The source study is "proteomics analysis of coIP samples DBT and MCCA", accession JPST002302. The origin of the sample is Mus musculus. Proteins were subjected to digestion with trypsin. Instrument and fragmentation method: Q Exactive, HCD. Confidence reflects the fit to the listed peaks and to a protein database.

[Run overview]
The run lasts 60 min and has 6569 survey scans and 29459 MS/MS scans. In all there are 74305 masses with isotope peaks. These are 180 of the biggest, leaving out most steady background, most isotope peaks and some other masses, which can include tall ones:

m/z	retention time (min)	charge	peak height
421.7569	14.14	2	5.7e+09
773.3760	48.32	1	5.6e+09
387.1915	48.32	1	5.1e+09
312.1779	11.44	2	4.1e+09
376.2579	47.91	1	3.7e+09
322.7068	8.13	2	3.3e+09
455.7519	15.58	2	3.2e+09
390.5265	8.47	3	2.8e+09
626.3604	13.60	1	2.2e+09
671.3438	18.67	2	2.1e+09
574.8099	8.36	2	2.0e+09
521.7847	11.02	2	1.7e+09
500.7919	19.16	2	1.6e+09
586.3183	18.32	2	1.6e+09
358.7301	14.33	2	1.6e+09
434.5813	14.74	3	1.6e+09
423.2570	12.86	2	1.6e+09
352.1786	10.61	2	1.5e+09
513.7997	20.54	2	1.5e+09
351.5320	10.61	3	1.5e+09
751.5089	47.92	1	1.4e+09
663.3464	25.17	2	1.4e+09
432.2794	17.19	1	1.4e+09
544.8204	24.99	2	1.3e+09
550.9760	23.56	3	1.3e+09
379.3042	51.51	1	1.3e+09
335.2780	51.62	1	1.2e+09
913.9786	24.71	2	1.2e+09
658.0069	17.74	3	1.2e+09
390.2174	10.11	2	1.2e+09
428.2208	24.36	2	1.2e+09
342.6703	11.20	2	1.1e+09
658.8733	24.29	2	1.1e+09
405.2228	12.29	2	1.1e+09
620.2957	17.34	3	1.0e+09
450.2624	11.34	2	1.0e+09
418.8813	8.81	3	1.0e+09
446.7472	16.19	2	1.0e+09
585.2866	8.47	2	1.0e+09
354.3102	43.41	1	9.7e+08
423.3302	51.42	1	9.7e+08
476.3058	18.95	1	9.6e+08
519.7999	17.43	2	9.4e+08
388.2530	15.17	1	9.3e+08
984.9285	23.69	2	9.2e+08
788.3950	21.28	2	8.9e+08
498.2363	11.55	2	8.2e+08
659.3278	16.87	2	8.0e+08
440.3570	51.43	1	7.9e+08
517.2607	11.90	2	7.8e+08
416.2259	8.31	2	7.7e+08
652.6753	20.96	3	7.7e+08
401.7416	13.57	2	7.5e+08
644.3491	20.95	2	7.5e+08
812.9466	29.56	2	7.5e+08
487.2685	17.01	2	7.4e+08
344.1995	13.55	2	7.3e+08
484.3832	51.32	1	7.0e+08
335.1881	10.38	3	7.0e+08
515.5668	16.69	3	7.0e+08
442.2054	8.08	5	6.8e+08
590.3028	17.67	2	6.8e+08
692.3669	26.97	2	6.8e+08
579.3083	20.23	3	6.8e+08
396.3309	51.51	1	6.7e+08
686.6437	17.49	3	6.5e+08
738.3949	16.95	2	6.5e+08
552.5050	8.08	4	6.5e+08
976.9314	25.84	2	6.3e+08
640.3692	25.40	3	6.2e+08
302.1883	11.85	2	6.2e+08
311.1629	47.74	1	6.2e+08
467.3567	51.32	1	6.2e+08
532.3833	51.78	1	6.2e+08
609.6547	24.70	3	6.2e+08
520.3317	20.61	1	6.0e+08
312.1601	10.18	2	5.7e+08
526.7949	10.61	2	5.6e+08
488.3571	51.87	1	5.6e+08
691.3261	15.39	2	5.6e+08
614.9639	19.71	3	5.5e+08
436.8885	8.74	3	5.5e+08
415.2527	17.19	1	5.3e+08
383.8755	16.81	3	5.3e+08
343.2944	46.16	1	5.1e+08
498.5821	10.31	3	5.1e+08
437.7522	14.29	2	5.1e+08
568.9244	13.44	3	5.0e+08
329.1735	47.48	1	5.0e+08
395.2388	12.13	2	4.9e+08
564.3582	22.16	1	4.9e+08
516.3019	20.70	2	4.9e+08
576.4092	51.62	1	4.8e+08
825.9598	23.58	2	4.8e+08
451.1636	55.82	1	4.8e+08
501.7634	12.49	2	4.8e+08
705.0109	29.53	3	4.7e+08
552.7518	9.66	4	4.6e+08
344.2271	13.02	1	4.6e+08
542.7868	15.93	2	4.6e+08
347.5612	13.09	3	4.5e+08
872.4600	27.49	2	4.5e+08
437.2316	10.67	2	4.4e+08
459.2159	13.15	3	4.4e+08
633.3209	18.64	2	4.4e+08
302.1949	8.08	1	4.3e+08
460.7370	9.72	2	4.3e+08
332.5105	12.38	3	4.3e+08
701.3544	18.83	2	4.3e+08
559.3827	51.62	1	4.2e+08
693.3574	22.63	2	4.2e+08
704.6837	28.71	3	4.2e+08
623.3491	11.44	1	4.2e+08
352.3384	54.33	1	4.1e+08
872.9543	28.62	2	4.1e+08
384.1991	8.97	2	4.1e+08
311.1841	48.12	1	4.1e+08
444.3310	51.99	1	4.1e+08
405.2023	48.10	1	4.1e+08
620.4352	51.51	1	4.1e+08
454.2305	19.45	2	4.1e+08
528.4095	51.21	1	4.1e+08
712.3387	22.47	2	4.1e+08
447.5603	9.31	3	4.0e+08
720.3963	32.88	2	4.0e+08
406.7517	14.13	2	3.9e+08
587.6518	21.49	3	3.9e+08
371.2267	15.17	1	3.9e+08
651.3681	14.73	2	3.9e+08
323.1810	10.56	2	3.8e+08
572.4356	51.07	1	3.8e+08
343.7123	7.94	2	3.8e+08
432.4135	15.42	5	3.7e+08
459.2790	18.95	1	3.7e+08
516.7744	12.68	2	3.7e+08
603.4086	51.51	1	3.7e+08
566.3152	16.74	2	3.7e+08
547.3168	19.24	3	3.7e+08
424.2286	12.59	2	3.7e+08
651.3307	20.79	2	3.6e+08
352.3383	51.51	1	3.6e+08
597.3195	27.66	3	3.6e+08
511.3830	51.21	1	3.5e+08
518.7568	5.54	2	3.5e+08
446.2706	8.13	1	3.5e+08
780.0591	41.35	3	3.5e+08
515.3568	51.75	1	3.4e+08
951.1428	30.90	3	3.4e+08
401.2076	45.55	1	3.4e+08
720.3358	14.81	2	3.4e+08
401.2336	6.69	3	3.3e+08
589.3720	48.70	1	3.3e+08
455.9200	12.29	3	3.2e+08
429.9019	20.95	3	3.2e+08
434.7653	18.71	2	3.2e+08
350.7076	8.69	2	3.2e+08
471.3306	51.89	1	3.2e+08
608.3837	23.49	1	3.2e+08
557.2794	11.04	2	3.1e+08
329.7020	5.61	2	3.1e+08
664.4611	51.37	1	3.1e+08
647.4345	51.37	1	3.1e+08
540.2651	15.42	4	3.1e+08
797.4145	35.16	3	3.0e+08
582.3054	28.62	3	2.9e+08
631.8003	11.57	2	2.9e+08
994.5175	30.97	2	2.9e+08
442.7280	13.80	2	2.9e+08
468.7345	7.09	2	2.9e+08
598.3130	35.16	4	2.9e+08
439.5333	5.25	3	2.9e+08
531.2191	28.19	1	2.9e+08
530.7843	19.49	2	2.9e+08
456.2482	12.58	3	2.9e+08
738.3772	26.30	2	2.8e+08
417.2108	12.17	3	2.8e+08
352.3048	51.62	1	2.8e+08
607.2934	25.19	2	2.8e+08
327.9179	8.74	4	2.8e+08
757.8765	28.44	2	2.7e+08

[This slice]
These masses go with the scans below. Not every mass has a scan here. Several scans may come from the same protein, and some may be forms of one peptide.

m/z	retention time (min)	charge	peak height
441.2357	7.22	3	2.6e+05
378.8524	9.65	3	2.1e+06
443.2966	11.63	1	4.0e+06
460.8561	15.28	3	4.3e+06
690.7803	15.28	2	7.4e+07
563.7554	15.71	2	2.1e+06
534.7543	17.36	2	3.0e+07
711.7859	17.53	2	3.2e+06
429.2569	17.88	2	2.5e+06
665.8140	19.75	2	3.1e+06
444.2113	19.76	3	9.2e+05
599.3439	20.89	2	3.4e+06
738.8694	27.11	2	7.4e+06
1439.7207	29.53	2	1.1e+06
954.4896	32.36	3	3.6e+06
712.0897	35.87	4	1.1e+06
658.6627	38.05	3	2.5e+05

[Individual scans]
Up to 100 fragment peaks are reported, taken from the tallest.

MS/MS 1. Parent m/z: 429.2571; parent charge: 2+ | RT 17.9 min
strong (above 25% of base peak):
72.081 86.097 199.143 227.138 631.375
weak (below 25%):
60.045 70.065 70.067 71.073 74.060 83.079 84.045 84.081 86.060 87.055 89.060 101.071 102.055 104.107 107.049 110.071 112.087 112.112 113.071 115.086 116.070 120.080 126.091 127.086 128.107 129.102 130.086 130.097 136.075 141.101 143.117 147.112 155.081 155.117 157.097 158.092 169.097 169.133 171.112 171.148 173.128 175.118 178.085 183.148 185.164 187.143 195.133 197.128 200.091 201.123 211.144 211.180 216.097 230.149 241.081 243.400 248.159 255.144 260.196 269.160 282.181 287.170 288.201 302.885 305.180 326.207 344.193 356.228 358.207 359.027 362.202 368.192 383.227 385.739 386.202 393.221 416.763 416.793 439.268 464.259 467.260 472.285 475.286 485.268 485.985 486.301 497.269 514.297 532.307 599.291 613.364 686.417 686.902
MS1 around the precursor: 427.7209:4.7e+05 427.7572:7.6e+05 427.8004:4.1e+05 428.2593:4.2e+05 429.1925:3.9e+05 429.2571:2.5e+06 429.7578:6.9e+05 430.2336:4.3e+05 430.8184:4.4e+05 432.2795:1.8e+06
Top hit: (+26)-SLVGLGGTK
Reliability: 80%
Other contenders: something else (confidence 20%)
From: Keratin, type II cytoskeletal 2 epidermal (KRT2, P35908, Homo sapiens) (or a close relative), a common contaminant, if the peptide is right
Identified fragments: 199.143 (a2), 86.097 (immonium L/I), 72.081 (immonium V), 227.138 (b2), 631.375 (y7), 532.307 (y6), 84.081 (immonium K-NH3), 362.202 (y4), 129.102 (y1-H2O), 147.112 (y1), 248.159 (y2), 130.086 (y1-NH3), 143.117 (GL-CO internal), 305.180 (y3), 475.286 (y5), 86.060 (a1), 171.112 (GL internal), 74.060 (immonium T), 613.364 (y7-H2O), 60.045 (immonium S), 514.297 (y6-H2O), 326.207 (b3), 383.227 (b4), 344.193 (y4-H2O), 216.097 (GGT internal), 230.149 (y2-H2O), 157.097 (VG internal), 287.170 (y3-H2O)

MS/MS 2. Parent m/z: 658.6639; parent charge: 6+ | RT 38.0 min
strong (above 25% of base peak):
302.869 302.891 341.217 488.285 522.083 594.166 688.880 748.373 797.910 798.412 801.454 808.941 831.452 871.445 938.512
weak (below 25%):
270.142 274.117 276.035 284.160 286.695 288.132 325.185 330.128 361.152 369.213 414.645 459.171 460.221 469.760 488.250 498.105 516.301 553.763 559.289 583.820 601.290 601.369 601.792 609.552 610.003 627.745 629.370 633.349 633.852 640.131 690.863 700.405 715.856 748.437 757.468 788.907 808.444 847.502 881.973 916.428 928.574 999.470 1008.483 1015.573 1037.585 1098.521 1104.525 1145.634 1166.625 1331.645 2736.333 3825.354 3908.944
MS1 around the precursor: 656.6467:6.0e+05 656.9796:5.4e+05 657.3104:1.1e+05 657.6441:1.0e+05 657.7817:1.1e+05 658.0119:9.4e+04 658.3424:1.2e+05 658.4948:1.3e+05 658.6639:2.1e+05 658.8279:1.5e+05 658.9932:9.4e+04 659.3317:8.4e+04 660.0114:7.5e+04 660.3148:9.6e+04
Top hit: VTC(cam)VVVDISKDDPEVQFSWFVDDVEVHTAQTKPR as its M+1 isotope
Reliability: 90%
Other contenders: -
From: MAb 31C6 heavy chain (HC, A0A0B6VMB2)
Identified fragments: 748.373 (y13++), 938.512 (y8), 798.412 (y14++ M+1), 801.454 (y7), 797.910 (y14++), 871.445 (y15++), 559.289 (b5), 460.221 (b4), 459.171 (DDVE internal), 690.863 (y12++), 361.152 (b3), 788.907 (y14-H2O++), 1166.625 (y10), 330.128 (VDD internal), 1331.645 (b12), 629.370 (y5), 469.760 (y8++), 1037.585 (y9), 583.820 (y10++), 633.852 (y11++ M+1), 700.405 (y6), 633.349 (y11++)

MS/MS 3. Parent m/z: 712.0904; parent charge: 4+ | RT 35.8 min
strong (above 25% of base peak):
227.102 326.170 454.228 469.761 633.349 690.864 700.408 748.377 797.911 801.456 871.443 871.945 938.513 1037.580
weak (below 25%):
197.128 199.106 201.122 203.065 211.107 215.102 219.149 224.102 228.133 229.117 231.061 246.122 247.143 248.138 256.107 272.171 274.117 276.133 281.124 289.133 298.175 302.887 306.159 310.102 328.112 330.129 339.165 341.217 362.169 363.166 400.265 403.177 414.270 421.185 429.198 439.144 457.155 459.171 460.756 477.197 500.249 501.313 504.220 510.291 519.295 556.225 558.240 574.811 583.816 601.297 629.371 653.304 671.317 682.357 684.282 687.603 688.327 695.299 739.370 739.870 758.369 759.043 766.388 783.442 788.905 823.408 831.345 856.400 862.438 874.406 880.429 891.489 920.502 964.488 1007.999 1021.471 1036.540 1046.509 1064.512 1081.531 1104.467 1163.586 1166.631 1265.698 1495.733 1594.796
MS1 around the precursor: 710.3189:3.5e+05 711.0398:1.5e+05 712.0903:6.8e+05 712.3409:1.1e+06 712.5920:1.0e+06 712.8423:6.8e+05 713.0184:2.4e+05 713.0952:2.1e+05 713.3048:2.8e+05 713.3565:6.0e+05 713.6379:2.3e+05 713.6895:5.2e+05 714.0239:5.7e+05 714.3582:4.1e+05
Top hit: DDPEVQFSWFVDDVEVHTAQTKPR
Reliability: 99%
Other contenders: -
From: MAb 31C6 heavy chain (HC, A0A0B6VMB2)
Identified fragments: 748.377 (y13++), 938.513 (y8), 797.911 (y14++), 227.102 (PE internal), 801.456 (y7), 871.945 (y15++ M+1), 871.443 (y15++), 700.408 (y6), 690.864 (y12++), 1037.580 (y9), 469.761 (y8++), 326.170 (PEV internal), 454.228 (PEVQ internal), 633.349 (y11++), 272.171 (y2), 330.129 (VDD internal), 1166.631 (y10), 457.155 (b4), 583.816 (y10++), 459.171 (DDVE internal), 219.149 (FV-CO internal), 556.225 (b5), 629.371 (y5), 964.488 (y16++), 199.106 (PE-CO internal), 274.117 (SW internal), 688.327 (PEVQFS internal), 203.065 (a2), 460.756 (y8-H2O++), 601.297 (PEVQF internal), 519.295 (y9++), 231.061 (b2), 501.313 (y4), 1007.999 (y17++), 228.133 (VQ internal), 574.811 (y10-H2O++), 739.870 (y13-NH3++), 1495.733 (y13), 229.117 (EV internal), 1265.698 (y11), 201.122 (EV-CO internal), 739.370 (y13-H2O++), 862.438 (y15-H2O++), 684.282 (b6), 510.291 (y9-H2O++), 788.905 (y14-H2O++), 1081.531 (y18++), 920.502 (y8-H2O), 477.197 (FVDD internal), 400.265 (y3), 328.112 (b3), 211.107 (EV-H2O internal), 682.357 (y12-NH3++), 421.185 (FSW internal), 246.122 (SW-CO internal), 256.107 (SW-H2O internal), 362.169 (FVD internal), 429.198 (VDDV internal), 831.345 (b7), 439.144 (b4-H2O), 403.177 (FSW-H2O internal), 215.102 (VD internal), 248.138 (QF-CO internal), 276.133 (QF internal), 363.166 (QFS internal), 1104.467 (b9), 247.143 (FV internal), 783.442 (y7-H2O), 310.102 (b3-H2O)

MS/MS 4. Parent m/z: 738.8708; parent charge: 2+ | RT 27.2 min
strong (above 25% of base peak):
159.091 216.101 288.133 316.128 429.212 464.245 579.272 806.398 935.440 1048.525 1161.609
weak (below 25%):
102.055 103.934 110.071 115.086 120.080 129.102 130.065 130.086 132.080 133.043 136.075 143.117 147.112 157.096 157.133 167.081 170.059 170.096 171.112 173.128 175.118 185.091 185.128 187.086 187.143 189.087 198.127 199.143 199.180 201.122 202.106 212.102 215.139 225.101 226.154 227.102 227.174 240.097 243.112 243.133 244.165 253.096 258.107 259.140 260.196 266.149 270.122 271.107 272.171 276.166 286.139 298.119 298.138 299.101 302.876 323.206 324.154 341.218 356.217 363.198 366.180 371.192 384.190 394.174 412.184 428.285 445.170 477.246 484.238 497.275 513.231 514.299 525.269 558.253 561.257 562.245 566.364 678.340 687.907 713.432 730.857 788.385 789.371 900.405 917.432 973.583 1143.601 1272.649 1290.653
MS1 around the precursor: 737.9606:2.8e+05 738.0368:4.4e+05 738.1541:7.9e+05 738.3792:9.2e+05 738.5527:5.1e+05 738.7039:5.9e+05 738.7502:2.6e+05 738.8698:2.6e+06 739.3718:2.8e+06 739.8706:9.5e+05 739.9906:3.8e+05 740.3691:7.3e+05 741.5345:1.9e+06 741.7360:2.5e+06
Top hit: WELLQ(deam)QVN(deam)TSTR
Reliability: 99%
Other contenders: -
From: Keratin, type II cytoskeletal 1b (Krt77, Q6IFZ6) (or a close relative), a common contaminant
Identified fragments: 316.128 (b2), 935.440 (y8), 1161.609 (y10), 159.091 (immonium W), 1048.525 (y9), 464.245 (y4), 806.398 (y7), 429.212 (b3), 288.133 (a2), 579.272 (y5), 678.340 (y6), 1290.653 (y11), 175.118 (y1), 199.180 (LL-CO internal), 243.133 (EL internal), 917.432 (y8-H2O), 789.371 (y7-NH3), 363.198 (y3), 227.174 (LL internal), 215.139 (EL-CO internal), 788.385 (y7-H2O), 356.217 (ELL internal), 1272.649 (y11-H2O), 371.192 (LQ(deam)Q internal), 102.055 (immonium E), 1143.601 (y10-H2O), 258.107 (Q(deam)Q internal), 276.166 (y2), 562.245 (y5-NH3), 561.257 (y5-H2O), 189.087 (TS internal), 298.119 (b2-H2O), 259.140 (y2-NH3)

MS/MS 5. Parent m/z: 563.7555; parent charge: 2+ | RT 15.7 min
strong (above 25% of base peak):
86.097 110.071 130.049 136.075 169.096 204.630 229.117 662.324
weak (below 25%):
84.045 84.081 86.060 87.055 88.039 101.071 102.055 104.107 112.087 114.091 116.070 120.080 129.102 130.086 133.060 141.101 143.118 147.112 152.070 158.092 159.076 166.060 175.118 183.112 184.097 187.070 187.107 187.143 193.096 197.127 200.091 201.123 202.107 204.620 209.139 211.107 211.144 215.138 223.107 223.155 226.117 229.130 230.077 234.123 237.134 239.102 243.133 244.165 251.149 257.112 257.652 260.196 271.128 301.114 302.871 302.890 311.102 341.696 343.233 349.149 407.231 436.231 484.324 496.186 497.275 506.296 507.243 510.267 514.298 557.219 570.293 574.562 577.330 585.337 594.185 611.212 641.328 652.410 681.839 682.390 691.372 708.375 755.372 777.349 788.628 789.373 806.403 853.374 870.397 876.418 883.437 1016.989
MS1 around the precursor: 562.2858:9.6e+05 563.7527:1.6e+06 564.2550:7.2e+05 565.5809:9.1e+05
Top hit: (ac)-DVDNAYM(ox)IK
Reliability: 65%
Other contenders: something else (confidence 35%)
From: Keratin, type II cytoskeletal 2 epidermal (KRT2, P35908, Homo sapiens) (or a close relative), a common contaminant, if the peptide is right
Identified fragments: 229.117 (a2), 86.097 (immonium L/I), 136.075 (immonium Y), 130.049 (a1), 806.403 (y7-CH4SO), 129.102 (y1-H2O), 870.397 (y7), 84.081 (immonium K-NH3), 147.112 (y1), 130.086 (y1-NH3), 301.114 (DNA internal), 257.112 (b2), 407.231 (y3), 570.293 (y4), 88.039 (immonium D), 641.328 (y5), 506.296 (y4-CH4SO), 260.196 (y2), 691.372 (y6-CH4SO), 755.372 (y6), 239.102 (b2-H2O), 343.233 (y3-CH4SO), 853.374 (y7-NH3), 577.330 (y5-CH4SO), 87.055 (immonium N), 557.219 (b5), 349.149 (NAY internal), 496.186 (NAYM(ox) internal)

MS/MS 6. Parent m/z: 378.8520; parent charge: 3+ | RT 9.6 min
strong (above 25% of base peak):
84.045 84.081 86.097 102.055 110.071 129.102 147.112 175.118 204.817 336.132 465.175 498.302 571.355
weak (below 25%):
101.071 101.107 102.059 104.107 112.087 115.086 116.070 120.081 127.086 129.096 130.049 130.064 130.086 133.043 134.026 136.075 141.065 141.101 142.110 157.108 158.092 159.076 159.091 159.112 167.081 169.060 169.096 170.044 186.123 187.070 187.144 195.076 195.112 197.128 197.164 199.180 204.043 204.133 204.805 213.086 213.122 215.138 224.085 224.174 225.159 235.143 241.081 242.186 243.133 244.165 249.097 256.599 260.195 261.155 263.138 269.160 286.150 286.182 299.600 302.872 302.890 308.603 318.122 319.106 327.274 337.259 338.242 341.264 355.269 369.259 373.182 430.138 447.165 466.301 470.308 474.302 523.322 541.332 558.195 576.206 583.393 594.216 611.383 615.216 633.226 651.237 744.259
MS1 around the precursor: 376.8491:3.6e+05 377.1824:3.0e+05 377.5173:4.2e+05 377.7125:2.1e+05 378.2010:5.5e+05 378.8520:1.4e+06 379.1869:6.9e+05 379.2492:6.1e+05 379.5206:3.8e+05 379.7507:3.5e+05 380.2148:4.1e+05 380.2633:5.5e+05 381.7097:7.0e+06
Top hit: KLLEGEEC(cam)R(cit)
Reliability: 25%
Other contenders: something else (confidence 75%)
From: Keratin, type II cytoskeletal 2 epidermal (KRT2, P35908, Homo sapiens) (or a close relative), a common contaminant, if the peptide is right
Identified fragments: 84.081 (immonium K-NH3), 84.045 (immonium E-H2O), 102.055 (immonium E), 86.097 (immonium L/I), 465.175 (y3), 336.132 (y2), 447.165 (y3-H2O), 355.269 (b3), 576.206 (y4-H2O), 337.259 (b3-H2O), 158.092 (y1-H2O), 651.237 (y5), 224.174 (b2-H2O), 242.186 (b2), 159.076 (y1-NH3), 319.106 (y2-NH3), 523.322 (b5-H2O), 101.107 (a1), 541.332 (b5), 594.216 (y4), 224.085 (y3-H2O++), 327.274 (a3), 338.242 (b3-NH3), 225.159 (b2-NH3), 466.301 (b4-H2O), 318.122 (y2-H2O), 633.226 (y5-H2O), 133.043 (immonium C(cam))

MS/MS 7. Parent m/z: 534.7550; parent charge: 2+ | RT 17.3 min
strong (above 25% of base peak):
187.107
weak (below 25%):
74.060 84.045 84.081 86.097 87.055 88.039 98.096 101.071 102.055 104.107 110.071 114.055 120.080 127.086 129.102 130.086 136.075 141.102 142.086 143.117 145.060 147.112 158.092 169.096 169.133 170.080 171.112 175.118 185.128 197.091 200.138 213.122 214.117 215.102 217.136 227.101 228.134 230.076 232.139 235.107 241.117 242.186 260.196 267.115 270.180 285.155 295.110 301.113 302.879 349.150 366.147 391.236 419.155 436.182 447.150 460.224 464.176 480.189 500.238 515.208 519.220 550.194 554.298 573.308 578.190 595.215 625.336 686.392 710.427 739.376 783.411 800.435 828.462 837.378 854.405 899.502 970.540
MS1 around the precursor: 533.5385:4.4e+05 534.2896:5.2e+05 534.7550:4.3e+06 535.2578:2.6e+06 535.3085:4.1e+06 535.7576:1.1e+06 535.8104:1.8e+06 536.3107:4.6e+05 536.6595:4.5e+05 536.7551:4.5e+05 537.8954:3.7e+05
Top hit: DVDNAYMIK
Reliability: 99%
Other contenders: -
From: Keratin, type II cytoskeletal 2 epidermal (KRT2, P35908, Homo sapiens) (or a close relative), a common contaminant
Identified fragments: 187.107 (a2), 86.097 (immonium L/I), 301.113 (DNA internal), 854.405 (y7), 147.112 (y1), 215.102 (b2), 464.176 (DNAY internal), 136.075 (immonium Y), 391.236 (y3), 88.039 (a1), 129.102 (y1-H2O), 84.081 (immonium K-NH3), 260.196 (y2), 230.076 (DN internal), 130.086 (y1-NH3), 554.298 (y4), 349.150 (NAY internal), 739.376 (y6), 625.336 (y5), 295.110 (YM internal), 366.147 (AYM internal), 235.107 (AY internal), 837.378 (y7-NH3), 267.115 (YM-CO internal), 480.189 (NAYM internal), 515.208 (b5), 87.055 (immonium N), 197.091 (b2-H2O), 242.186 (y2-H2O)
Probably mixed in: VAVNILNNGR, 2+, precursor 535.31. Ions: 171.112 (b2), 175.118 (y1), 232.139 (y2), 270.180 (b3), 460.224 (y4), 573.308 (y5), 686.392 (y6), 800.435 (y7), 899.502 (y8), 970.540 (y9)

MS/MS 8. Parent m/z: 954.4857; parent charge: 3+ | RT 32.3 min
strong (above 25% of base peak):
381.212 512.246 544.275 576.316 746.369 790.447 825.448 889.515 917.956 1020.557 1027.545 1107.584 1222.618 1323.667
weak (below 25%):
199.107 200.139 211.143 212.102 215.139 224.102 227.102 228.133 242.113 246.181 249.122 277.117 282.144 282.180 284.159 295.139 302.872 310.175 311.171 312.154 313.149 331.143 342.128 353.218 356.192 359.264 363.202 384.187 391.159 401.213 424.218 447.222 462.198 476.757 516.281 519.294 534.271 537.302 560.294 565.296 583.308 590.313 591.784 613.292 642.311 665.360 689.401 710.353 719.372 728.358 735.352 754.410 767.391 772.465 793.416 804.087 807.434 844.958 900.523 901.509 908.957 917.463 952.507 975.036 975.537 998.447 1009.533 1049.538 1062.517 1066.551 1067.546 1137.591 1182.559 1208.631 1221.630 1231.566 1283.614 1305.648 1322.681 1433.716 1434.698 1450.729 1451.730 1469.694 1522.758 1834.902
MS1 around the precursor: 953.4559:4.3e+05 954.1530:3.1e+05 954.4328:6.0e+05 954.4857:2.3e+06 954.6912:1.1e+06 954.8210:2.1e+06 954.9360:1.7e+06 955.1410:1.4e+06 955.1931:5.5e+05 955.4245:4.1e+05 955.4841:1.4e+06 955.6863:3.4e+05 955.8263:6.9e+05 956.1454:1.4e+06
Top hit: TTPPSVYPLAPGSAAQTN(deam)SMVTLGC(cam)LVK
Reliability: 90%
Other contenders: TTPPSVYPLAPGSAAQ(deam)TNSMVTLGC(cam)LVK (confidence 10%)
These differ only in where the modification sits.
From: MAb 31C6 heavy chain (HC, A0A0B6VMB2)
Identified fragments, taking the likeliest candidate: 790.447 (y7), 576.316 (y5), 544.275 (PPSVY internal), 1222.618 (y11), 889.515 (y8), 1323.667 (y12), 917.956 (y18++), 1107.584 (y10), 512.246 (PGSAAQ internal), 1027.545 (b10), 1020.557 (y9), 746.369 (b7), 381.212 (PPSV internal), 224.102 (PGS-H2O internal), 384.187 (PGSAA internal), 689.401 (y6), 519.294 (y4), 313.149 (APGS internal), 282.144 (b3-H2O), 1009.533 (b10-H2O), 242.113 (PGS internal), 1434.698 (y13-NH3), 331.143 (LGC(cam) internal), 1451.730 (y13), 728.358 (b7-H2O), 1433.716 (y13-H2O), 282.180 (PLA internal), 246.181 (y2), 908.957 (y18-H2O++), 1305.648 (y12-H2O), 1522.758 (y14), 583.308 (b6), 565.296 (b6-H2O), 284.159 (PSV internal), 1049.538 (y21-H2O++), 359.264 (y3), 1834.902 (y18), 447.222 (PSVY internal)

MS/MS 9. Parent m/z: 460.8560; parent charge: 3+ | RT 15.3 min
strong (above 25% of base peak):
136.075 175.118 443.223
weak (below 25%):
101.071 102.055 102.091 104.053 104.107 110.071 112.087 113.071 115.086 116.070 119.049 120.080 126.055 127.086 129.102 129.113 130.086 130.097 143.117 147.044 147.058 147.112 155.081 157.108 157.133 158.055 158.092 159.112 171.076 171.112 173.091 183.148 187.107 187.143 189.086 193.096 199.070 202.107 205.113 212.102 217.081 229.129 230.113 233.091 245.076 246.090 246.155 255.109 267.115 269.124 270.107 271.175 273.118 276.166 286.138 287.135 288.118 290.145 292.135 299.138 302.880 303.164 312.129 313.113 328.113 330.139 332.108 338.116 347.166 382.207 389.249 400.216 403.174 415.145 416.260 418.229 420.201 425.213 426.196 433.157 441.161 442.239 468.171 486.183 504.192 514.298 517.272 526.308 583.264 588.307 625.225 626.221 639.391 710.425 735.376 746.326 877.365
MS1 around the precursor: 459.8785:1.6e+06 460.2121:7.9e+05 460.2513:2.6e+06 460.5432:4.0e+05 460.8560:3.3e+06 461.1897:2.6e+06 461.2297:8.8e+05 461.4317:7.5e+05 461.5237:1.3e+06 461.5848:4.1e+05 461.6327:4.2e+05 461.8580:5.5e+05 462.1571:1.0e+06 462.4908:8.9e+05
Top hit: SEDTAMYFC(cam)TR
Reliability: 99%
Other contenders: -
From: Ig Heavy chain (IgH, A0A0F7W8R9)
Identified fragments: 175.118 (y1), 136.075 (immonium Y), 583.264 (y4), 158.092 (y1-NH3), 746.326 (y5), 104.053 (immonium M), 217.081 (b2), 112.087 (immonium R-NH3), 120.080 (immonium F), 270.107 (DTA-H2O internal), 189.086 (a2), 199.070 (b2-H2O), 486.183 (b5-H2O), 332.108 (b3), 415.145 (b4-H2O), 504.192 (b5), 288.118 (DTA internal), 102.055 (immonium E), 157.108 (y1-H2O), 877.365 (y6), 276.166 (y2), 129.113 (immonium R), 292.135 (y4++), 173.091 (TA internal), 155.081 (TA-H2O internal), 433.157 (b4), 245.076 (ED internal)

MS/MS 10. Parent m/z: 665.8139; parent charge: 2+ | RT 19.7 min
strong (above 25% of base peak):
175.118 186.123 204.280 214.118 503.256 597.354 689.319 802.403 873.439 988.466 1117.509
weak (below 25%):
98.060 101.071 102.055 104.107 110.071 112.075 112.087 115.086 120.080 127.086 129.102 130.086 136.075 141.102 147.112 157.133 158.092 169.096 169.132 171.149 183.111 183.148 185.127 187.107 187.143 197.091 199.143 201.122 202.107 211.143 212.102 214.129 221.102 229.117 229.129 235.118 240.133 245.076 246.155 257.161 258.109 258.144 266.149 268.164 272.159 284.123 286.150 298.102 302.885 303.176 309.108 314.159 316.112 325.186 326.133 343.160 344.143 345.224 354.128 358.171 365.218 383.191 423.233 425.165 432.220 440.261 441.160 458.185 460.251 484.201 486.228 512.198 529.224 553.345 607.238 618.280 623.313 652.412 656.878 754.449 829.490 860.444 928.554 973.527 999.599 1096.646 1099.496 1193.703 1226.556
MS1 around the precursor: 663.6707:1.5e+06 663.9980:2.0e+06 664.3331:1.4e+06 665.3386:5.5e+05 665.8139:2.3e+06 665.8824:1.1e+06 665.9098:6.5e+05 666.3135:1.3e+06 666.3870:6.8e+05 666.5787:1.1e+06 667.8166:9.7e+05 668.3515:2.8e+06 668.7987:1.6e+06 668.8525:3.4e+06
Top hit: NVQ(deam)DAIADAEQR
Reliability: 99%
Other contenders: -
From: Keratin, type II cytoskeletal 2 epidermal (KRT2, P35908, Homo sapiens) (or a close relative), a common contaminant
Identified fragments: 186.123 (a2), 689.319 (y6), 1117.509 (y10), 503.256 (y4), 214.118 (b2), 802.403 (y7), 988.466 (y9), 175.118 (y1), 873.439 (y8), 303.176 (y2), 618.280 (y5), 343.160 (b3), 1099.496 (y10-H2O), 529.224 (b5), 458.185 (b4), 316.112 (Q(deam)DA internal), 286.150 (y2-NH3), 102.055 (immonium E), 245.076 (Q(deam)D internal), 101.071 (immonium Q), 158.092 (y1-NH3), 197.091 (b2-NH3), 512.198 (b5-NH3), 229.117 (VQ(deam) internal), 112.087 (immonium R-NH3), 326.133 (b3-NH3), 486.228 (y4-NH3), 157.133 (AI-CO internal), 201.122 (VQ(deam)-CO internal), 344.143 (VQ(deam)D internal), 185.127 (AI internal), 441.160 (b4-NH3), 258.109 (EQ internal), 432.220 (y3)

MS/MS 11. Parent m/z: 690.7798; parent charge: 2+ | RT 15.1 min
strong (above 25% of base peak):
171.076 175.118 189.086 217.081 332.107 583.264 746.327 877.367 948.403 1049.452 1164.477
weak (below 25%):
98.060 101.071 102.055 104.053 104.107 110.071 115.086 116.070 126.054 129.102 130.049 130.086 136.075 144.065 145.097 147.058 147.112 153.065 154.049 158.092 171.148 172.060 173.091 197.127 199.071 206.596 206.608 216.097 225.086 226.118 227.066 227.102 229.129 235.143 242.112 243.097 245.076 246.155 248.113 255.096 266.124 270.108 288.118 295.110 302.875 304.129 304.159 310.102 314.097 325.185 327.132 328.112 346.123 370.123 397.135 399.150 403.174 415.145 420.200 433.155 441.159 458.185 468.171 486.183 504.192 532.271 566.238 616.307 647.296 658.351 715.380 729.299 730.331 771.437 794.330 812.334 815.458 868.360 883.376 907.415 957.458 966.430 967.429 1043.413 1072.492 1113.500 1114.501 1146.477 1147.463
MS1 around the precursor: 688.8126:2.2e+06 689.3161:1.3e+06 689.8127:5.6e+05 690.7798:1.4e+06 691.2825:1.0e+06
The same neutral mass as scan 9, in a different charge state and at about the same time. The peaks in common include that scan's b2, b3, b4, b5, y1, y4, y5 and y6.
Top hit: SEDTAMYFC(cam)TR
Reliability: 99%
Other contenders: -
From: Ig Heavy chain (IgH, A0A0F7W8R9)
Identified fragments: 877.367 (y6), 217.081 (b2), 189.086 (a2), 746.327 (y5), 948.403 (y7), 583.264 (y4), 1164.477 (y9), 332.107 (b3), 175.118 (y1), 1049.452 (y8), 199.071 (b2-H2O), 270.108 (DTA-H2O internal), 415.145 (b4-H2O), 136.075 (immonium Y), 486.183 (b5-H2O), 288.118 (DTA internal), 433.155 (b4), 566.238 (y4-NH3), 729.299 (y5-NH3), 314.097 (b3-H2O), 245.076 (ED internal), 504.192 (b5), 328.112 (EDT-H2O internal), 173.091 (TA internal), 158.092 (y1-NH3), 227.066 (ED-H2O internal), 102.055 (immonium E), 304.129 (TAM internal), 295.110 (MY internal), 145.097 (TA-CO internal), 104.053 (immonium M), 1146.477 (y9-H2O), 346.123 (EDT internal)

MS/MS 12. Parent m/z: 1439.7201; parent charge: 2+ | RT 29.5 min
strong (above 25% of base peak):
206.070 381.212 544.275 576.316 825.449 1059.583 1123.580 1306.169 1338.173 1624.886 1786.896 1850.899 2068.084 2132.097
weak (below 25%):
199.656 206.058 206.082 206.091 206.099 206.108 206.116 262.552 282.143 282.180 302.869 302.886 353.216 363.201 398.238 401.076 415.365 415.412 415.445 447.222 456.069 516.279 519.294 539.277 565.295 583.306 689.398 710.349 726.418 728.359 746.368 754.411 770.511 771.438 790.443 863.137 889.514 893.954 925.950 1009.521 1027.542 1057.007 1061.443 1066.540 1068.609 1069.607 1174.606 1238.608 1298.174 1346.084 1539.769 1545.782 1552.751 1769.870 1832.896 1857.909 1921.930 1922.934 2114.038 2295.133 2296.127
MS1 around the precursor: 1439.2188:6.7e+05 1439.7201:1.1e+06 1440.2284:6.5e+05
Top hit: TTPPSVYPLAPGSAAQTN(deam)SM(ox)VTLGC(cam)LVK as its M+1 isotope
Reliability: 90%
Other contenders: -
From: MAb 31C6 heavy chain (HC, A0A0B6VMB2)
Identified fragments: 544.275 (PPSVY internal), 1850.899 (y18), 1786.896 (y18-CH4SO), 1123.580 (y10), 381.212 (PPSV internal), 1306.169 (y26-CH4SO++), 1338.173 (y26++), 1059.583 (y10-CH4SO), 576.316 (y5), 746.368 (b7), 1238.608 (y11), 790.443 (y7), 728.359 (b7-H2O), 282.143 (b3-H2O), 1922.934 (y19 M+1), 583.306 (b6), 1027.542 (b10), 2296.127 (y22 M+1), 1832.896 (y18-H2O), 925.950 (y18++), 565.295 (b6-H2O), 1545.782 (y15-CH4SO), 2114.038 (y21-H2O), 689.398 (y6), 282.180 (PLA internal), 1174.606 (y11-CH4SO), 1066.540 (y21++), 893.954 (y18-CH4SO++), 519.294 (y4), 1921.930 (y19), 2295.133 (y22), 889.514 (y8), 447.222 (PSVY internal)

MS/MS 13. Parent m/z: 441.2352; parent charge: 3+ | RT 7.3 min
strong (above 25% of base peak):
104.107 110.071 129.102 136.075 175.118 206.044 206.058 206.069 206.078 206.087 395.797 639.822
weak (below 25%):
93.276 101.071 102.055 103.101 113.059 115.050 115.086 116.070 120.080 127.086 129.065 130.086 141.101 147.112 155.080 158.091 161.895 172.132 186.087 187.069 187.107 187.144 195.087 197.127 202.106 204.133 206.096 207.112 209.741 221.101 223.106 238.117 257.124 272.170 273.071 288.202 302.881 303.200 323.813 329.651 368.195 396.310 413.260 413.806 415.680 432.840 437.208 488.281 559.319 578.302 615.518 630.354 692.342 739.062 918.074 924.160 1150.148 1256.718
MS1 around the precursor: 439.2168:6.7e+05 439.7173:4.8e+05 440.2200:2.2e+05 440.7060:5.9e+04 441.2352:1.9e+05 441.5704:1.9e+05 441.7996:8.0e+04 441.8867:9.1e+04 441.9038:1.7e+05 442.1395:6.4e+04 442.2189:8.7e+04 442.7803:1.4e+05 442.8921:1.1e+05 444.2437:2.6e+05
Top hit: none found

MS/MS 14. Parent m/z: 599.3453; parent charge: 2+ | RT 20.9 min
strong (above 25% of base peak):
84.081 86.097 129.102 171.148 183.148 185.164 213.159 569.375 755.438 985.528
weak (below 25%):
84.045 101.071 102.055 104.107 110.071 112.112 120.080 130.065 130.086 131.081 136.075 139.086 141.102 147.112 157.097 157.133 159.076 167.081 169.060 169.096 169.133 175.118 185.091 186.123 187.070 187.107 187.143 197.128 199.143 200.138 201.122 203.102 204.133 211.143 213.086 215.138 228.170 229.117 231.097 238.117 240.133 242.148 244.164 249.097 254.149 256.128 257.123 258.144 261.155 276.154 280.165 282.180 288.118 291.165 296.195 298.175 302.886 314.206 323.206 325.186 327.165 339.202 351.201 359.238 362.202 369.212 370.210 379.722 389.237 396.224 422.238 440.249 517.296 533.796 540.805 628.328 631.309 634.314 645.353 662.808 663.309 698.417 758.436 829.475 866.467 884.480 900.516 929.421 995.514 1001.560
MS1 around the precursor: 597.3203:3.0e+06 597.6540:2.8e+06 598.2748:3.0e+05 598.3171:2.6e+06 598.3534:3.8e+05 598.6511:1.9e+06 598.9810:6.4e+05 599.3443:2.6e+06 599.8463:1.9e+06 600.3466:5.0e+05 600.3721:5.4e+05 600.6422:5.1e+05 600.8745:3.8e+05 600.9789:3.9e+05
Top hit: VLTEGEPLALR
Reliability: 99%
Other contenders: -
From: High affinity immunoglobulin gamma Fc receptor I (Fcgr1, P26151)
Identified fragments: 86.097 (immonium L/I), 985.528 (y9), 569.375 (y5), 185.164 (a2), 755.438 (y7), 213.159 (b2), 884.480 (y8), 175.118 (y1), 84.045 (immonium E-H2O), 540.805 (y10-H2O++), 314.206 (b3), 102.055 (immonium E), 359.238 (y3), 698.417 (y6), 288.118 (TEG internal), 296.195 (b3-H2O), 866.467 (y8-H2O), 282.180 (PLA internal)

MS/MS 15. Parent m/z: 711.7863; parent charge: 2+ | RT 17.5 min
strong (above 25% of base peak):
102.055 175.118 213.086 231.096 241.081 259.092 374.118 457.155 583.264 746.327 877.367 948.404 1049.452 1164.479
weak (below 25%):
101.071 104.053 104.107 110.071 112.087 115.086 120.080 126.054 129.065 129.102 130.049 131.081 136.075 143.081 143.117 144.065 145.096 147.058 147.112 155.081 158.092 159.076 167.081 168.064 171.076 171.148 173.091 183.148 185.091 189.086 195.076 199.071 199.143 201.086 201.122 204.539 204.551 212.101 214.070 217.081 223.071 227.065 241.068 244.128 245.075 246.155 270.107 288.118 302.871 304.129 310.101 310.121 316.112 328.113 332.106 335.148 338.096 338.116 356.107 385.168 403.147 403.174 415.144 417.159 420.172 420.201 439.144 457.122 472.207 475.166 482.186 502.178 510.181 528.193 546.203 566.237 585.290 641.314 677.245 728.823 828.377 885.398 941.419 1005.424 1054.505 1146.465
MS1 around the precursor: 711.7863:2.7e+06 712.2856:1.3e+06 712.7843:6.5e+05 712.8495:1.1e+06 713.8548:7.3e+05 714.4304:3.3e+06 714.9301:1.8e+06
Against scan 9, the neutral mass is about 42.01 Da heavier. The peaks in common include that scan's y1, y4, y5 and y6. Shifted by that mass: that scan's b2 to 259.092, b3 to 374.118, b4 to 475.166, b5 to 546.203.
Top hit: (ac)-SEDTAMYFC(cam)TR
Reliability: 85%
Other contenders: something else (confidence 15%)
From: Ig Heavy chain (IgH, A0A0F7W8R9)
Identified fragments: 877.367 (y6), 746.327 (y5), 948.404 (y7), 241.081 (b2-H2O), 583.264 (y4), 231.096 (a2), 1164.479 (y9), 1049.452 (y8), 175.118 (y1), 457.155 (b4-H2O), 259.092 (b2), 374.118 (b3), 102.055 (a1), 528.193 (b5-H2O), 356.107 (b3-H2O), 217.081 (DT internal), 475.166 (b4), 546.203 (b5), 136.075 (immonium Y), 270.107 (DTA-H2O internal), 288.118 (DTA internal), 189.086 (DT-CO internal), 173.091 (TA internal), 566.237 (y4-NH3), 1146.465 (y9-H2O), 245.075 (ED internal), 130.049 (b1), 199.071 (DT-H2O internal), 145.096 (TA-CO internal), 112.087 (immonium R-NH3), 120.080 (immonium F), 677.245 (b6), 155.081 (TA-H2O internal), 158.092 (y1-NH3), 104.053 (immonium M), 417.159 (EDTA internal), 227.065 (ED-H2O internal)

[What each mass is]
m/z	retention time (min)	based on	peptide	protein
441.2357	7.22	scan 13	no label	-
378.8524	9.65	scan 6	KLLEGEEC(cam)R(cit) (only a guess)	KRT2 of Homo sapiens (or a close relative), a contaminant, if the peptide is right
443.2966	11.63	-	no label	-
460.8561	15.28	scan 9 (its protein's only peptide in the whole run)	SEDTAMYFC(cam)TR	IgH (rests on one peptide)
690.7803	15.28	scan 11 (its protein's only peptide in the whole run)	SEDTAMYFC(cam)TR	IgH (rests on one peptide)
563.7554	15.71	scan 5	(ac)-DVDNAYM(ox)IK (uncertain)	KRT2 of Homo sapiens (or a close relative), a contaminant, if the peptide is right
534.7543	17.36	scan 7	DVDNAYMIK	KRT2 of Homo sapiens (or a close relative), a contaminant
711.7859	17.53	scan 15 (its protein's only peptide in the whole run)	(ac)-SEDTAMYFC(cam)TR	IgH (rests on one peptide)
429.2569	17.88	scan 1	(+26)-SLVGLGGTK (uncertain)	KRT2 of Homo sapiens (or a close relative), a contaminant, if the peptide is right
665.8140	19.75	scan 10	NVQ(deam)DAIADAEQR	KRT2 of Homo sapiens (or a close relative), a contaminant
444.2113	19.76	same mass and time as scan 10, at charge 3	NVQ(deam)DAIADAEQR	KRT2 of Homo sapiens (or a close relative), a contaminant
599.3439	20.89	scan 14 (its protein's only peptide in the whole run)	VLTEGEPLALR	Fcgr1 (rests on one peptide)
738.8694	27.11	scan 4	WELLQ(deam)QVN(deam)TSTR	Krt77 (or a close relative), a contaminant
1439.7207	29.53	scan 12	TTPPSVYPLAPGSAAQTN(deam)SM(ox)VTLGC(cam)LVK as its M+1 isotope	MAb 31C6 heavy chain (A0A0B6VMB2)
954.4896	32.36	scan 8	TTPPSVYPLAPGSAAQTN(deam)SMVTLGC(cam)LVK (site uncertain)	MAb 31C6 heavy chain (A0A0B6VMB2)
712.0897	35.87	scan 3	DDPEVQFSWFVDDVEVHTAQTKPR	MAb 31C6 heavy chain (A0A0B6VMB2)
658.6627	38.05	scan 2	VTC(cam)VVVDISKDDPEVQFSWFVDDVEVHTAQTKPR as its M+1 isotope	MAb 31C6 heavy chain (A0A0B6VMB2)

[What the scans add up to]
- Scans 2, 3, 8 and 12: 3 peptides of MAb 31C6 heavy chain (HC, A0A0B6VMB2). These scans cover residues 139-166 and 272-305 of its 460 residues.
- Scans 7 and 10: 2 peptides of Keratin, type II cytoskeletal 2 epidermal (KRT2, P35908, Homo sapiens), a common contaminant. These scans cover residues 288-296 and 419-430 of its 639 residues. Scans 1, 5 and 6 may belong here too.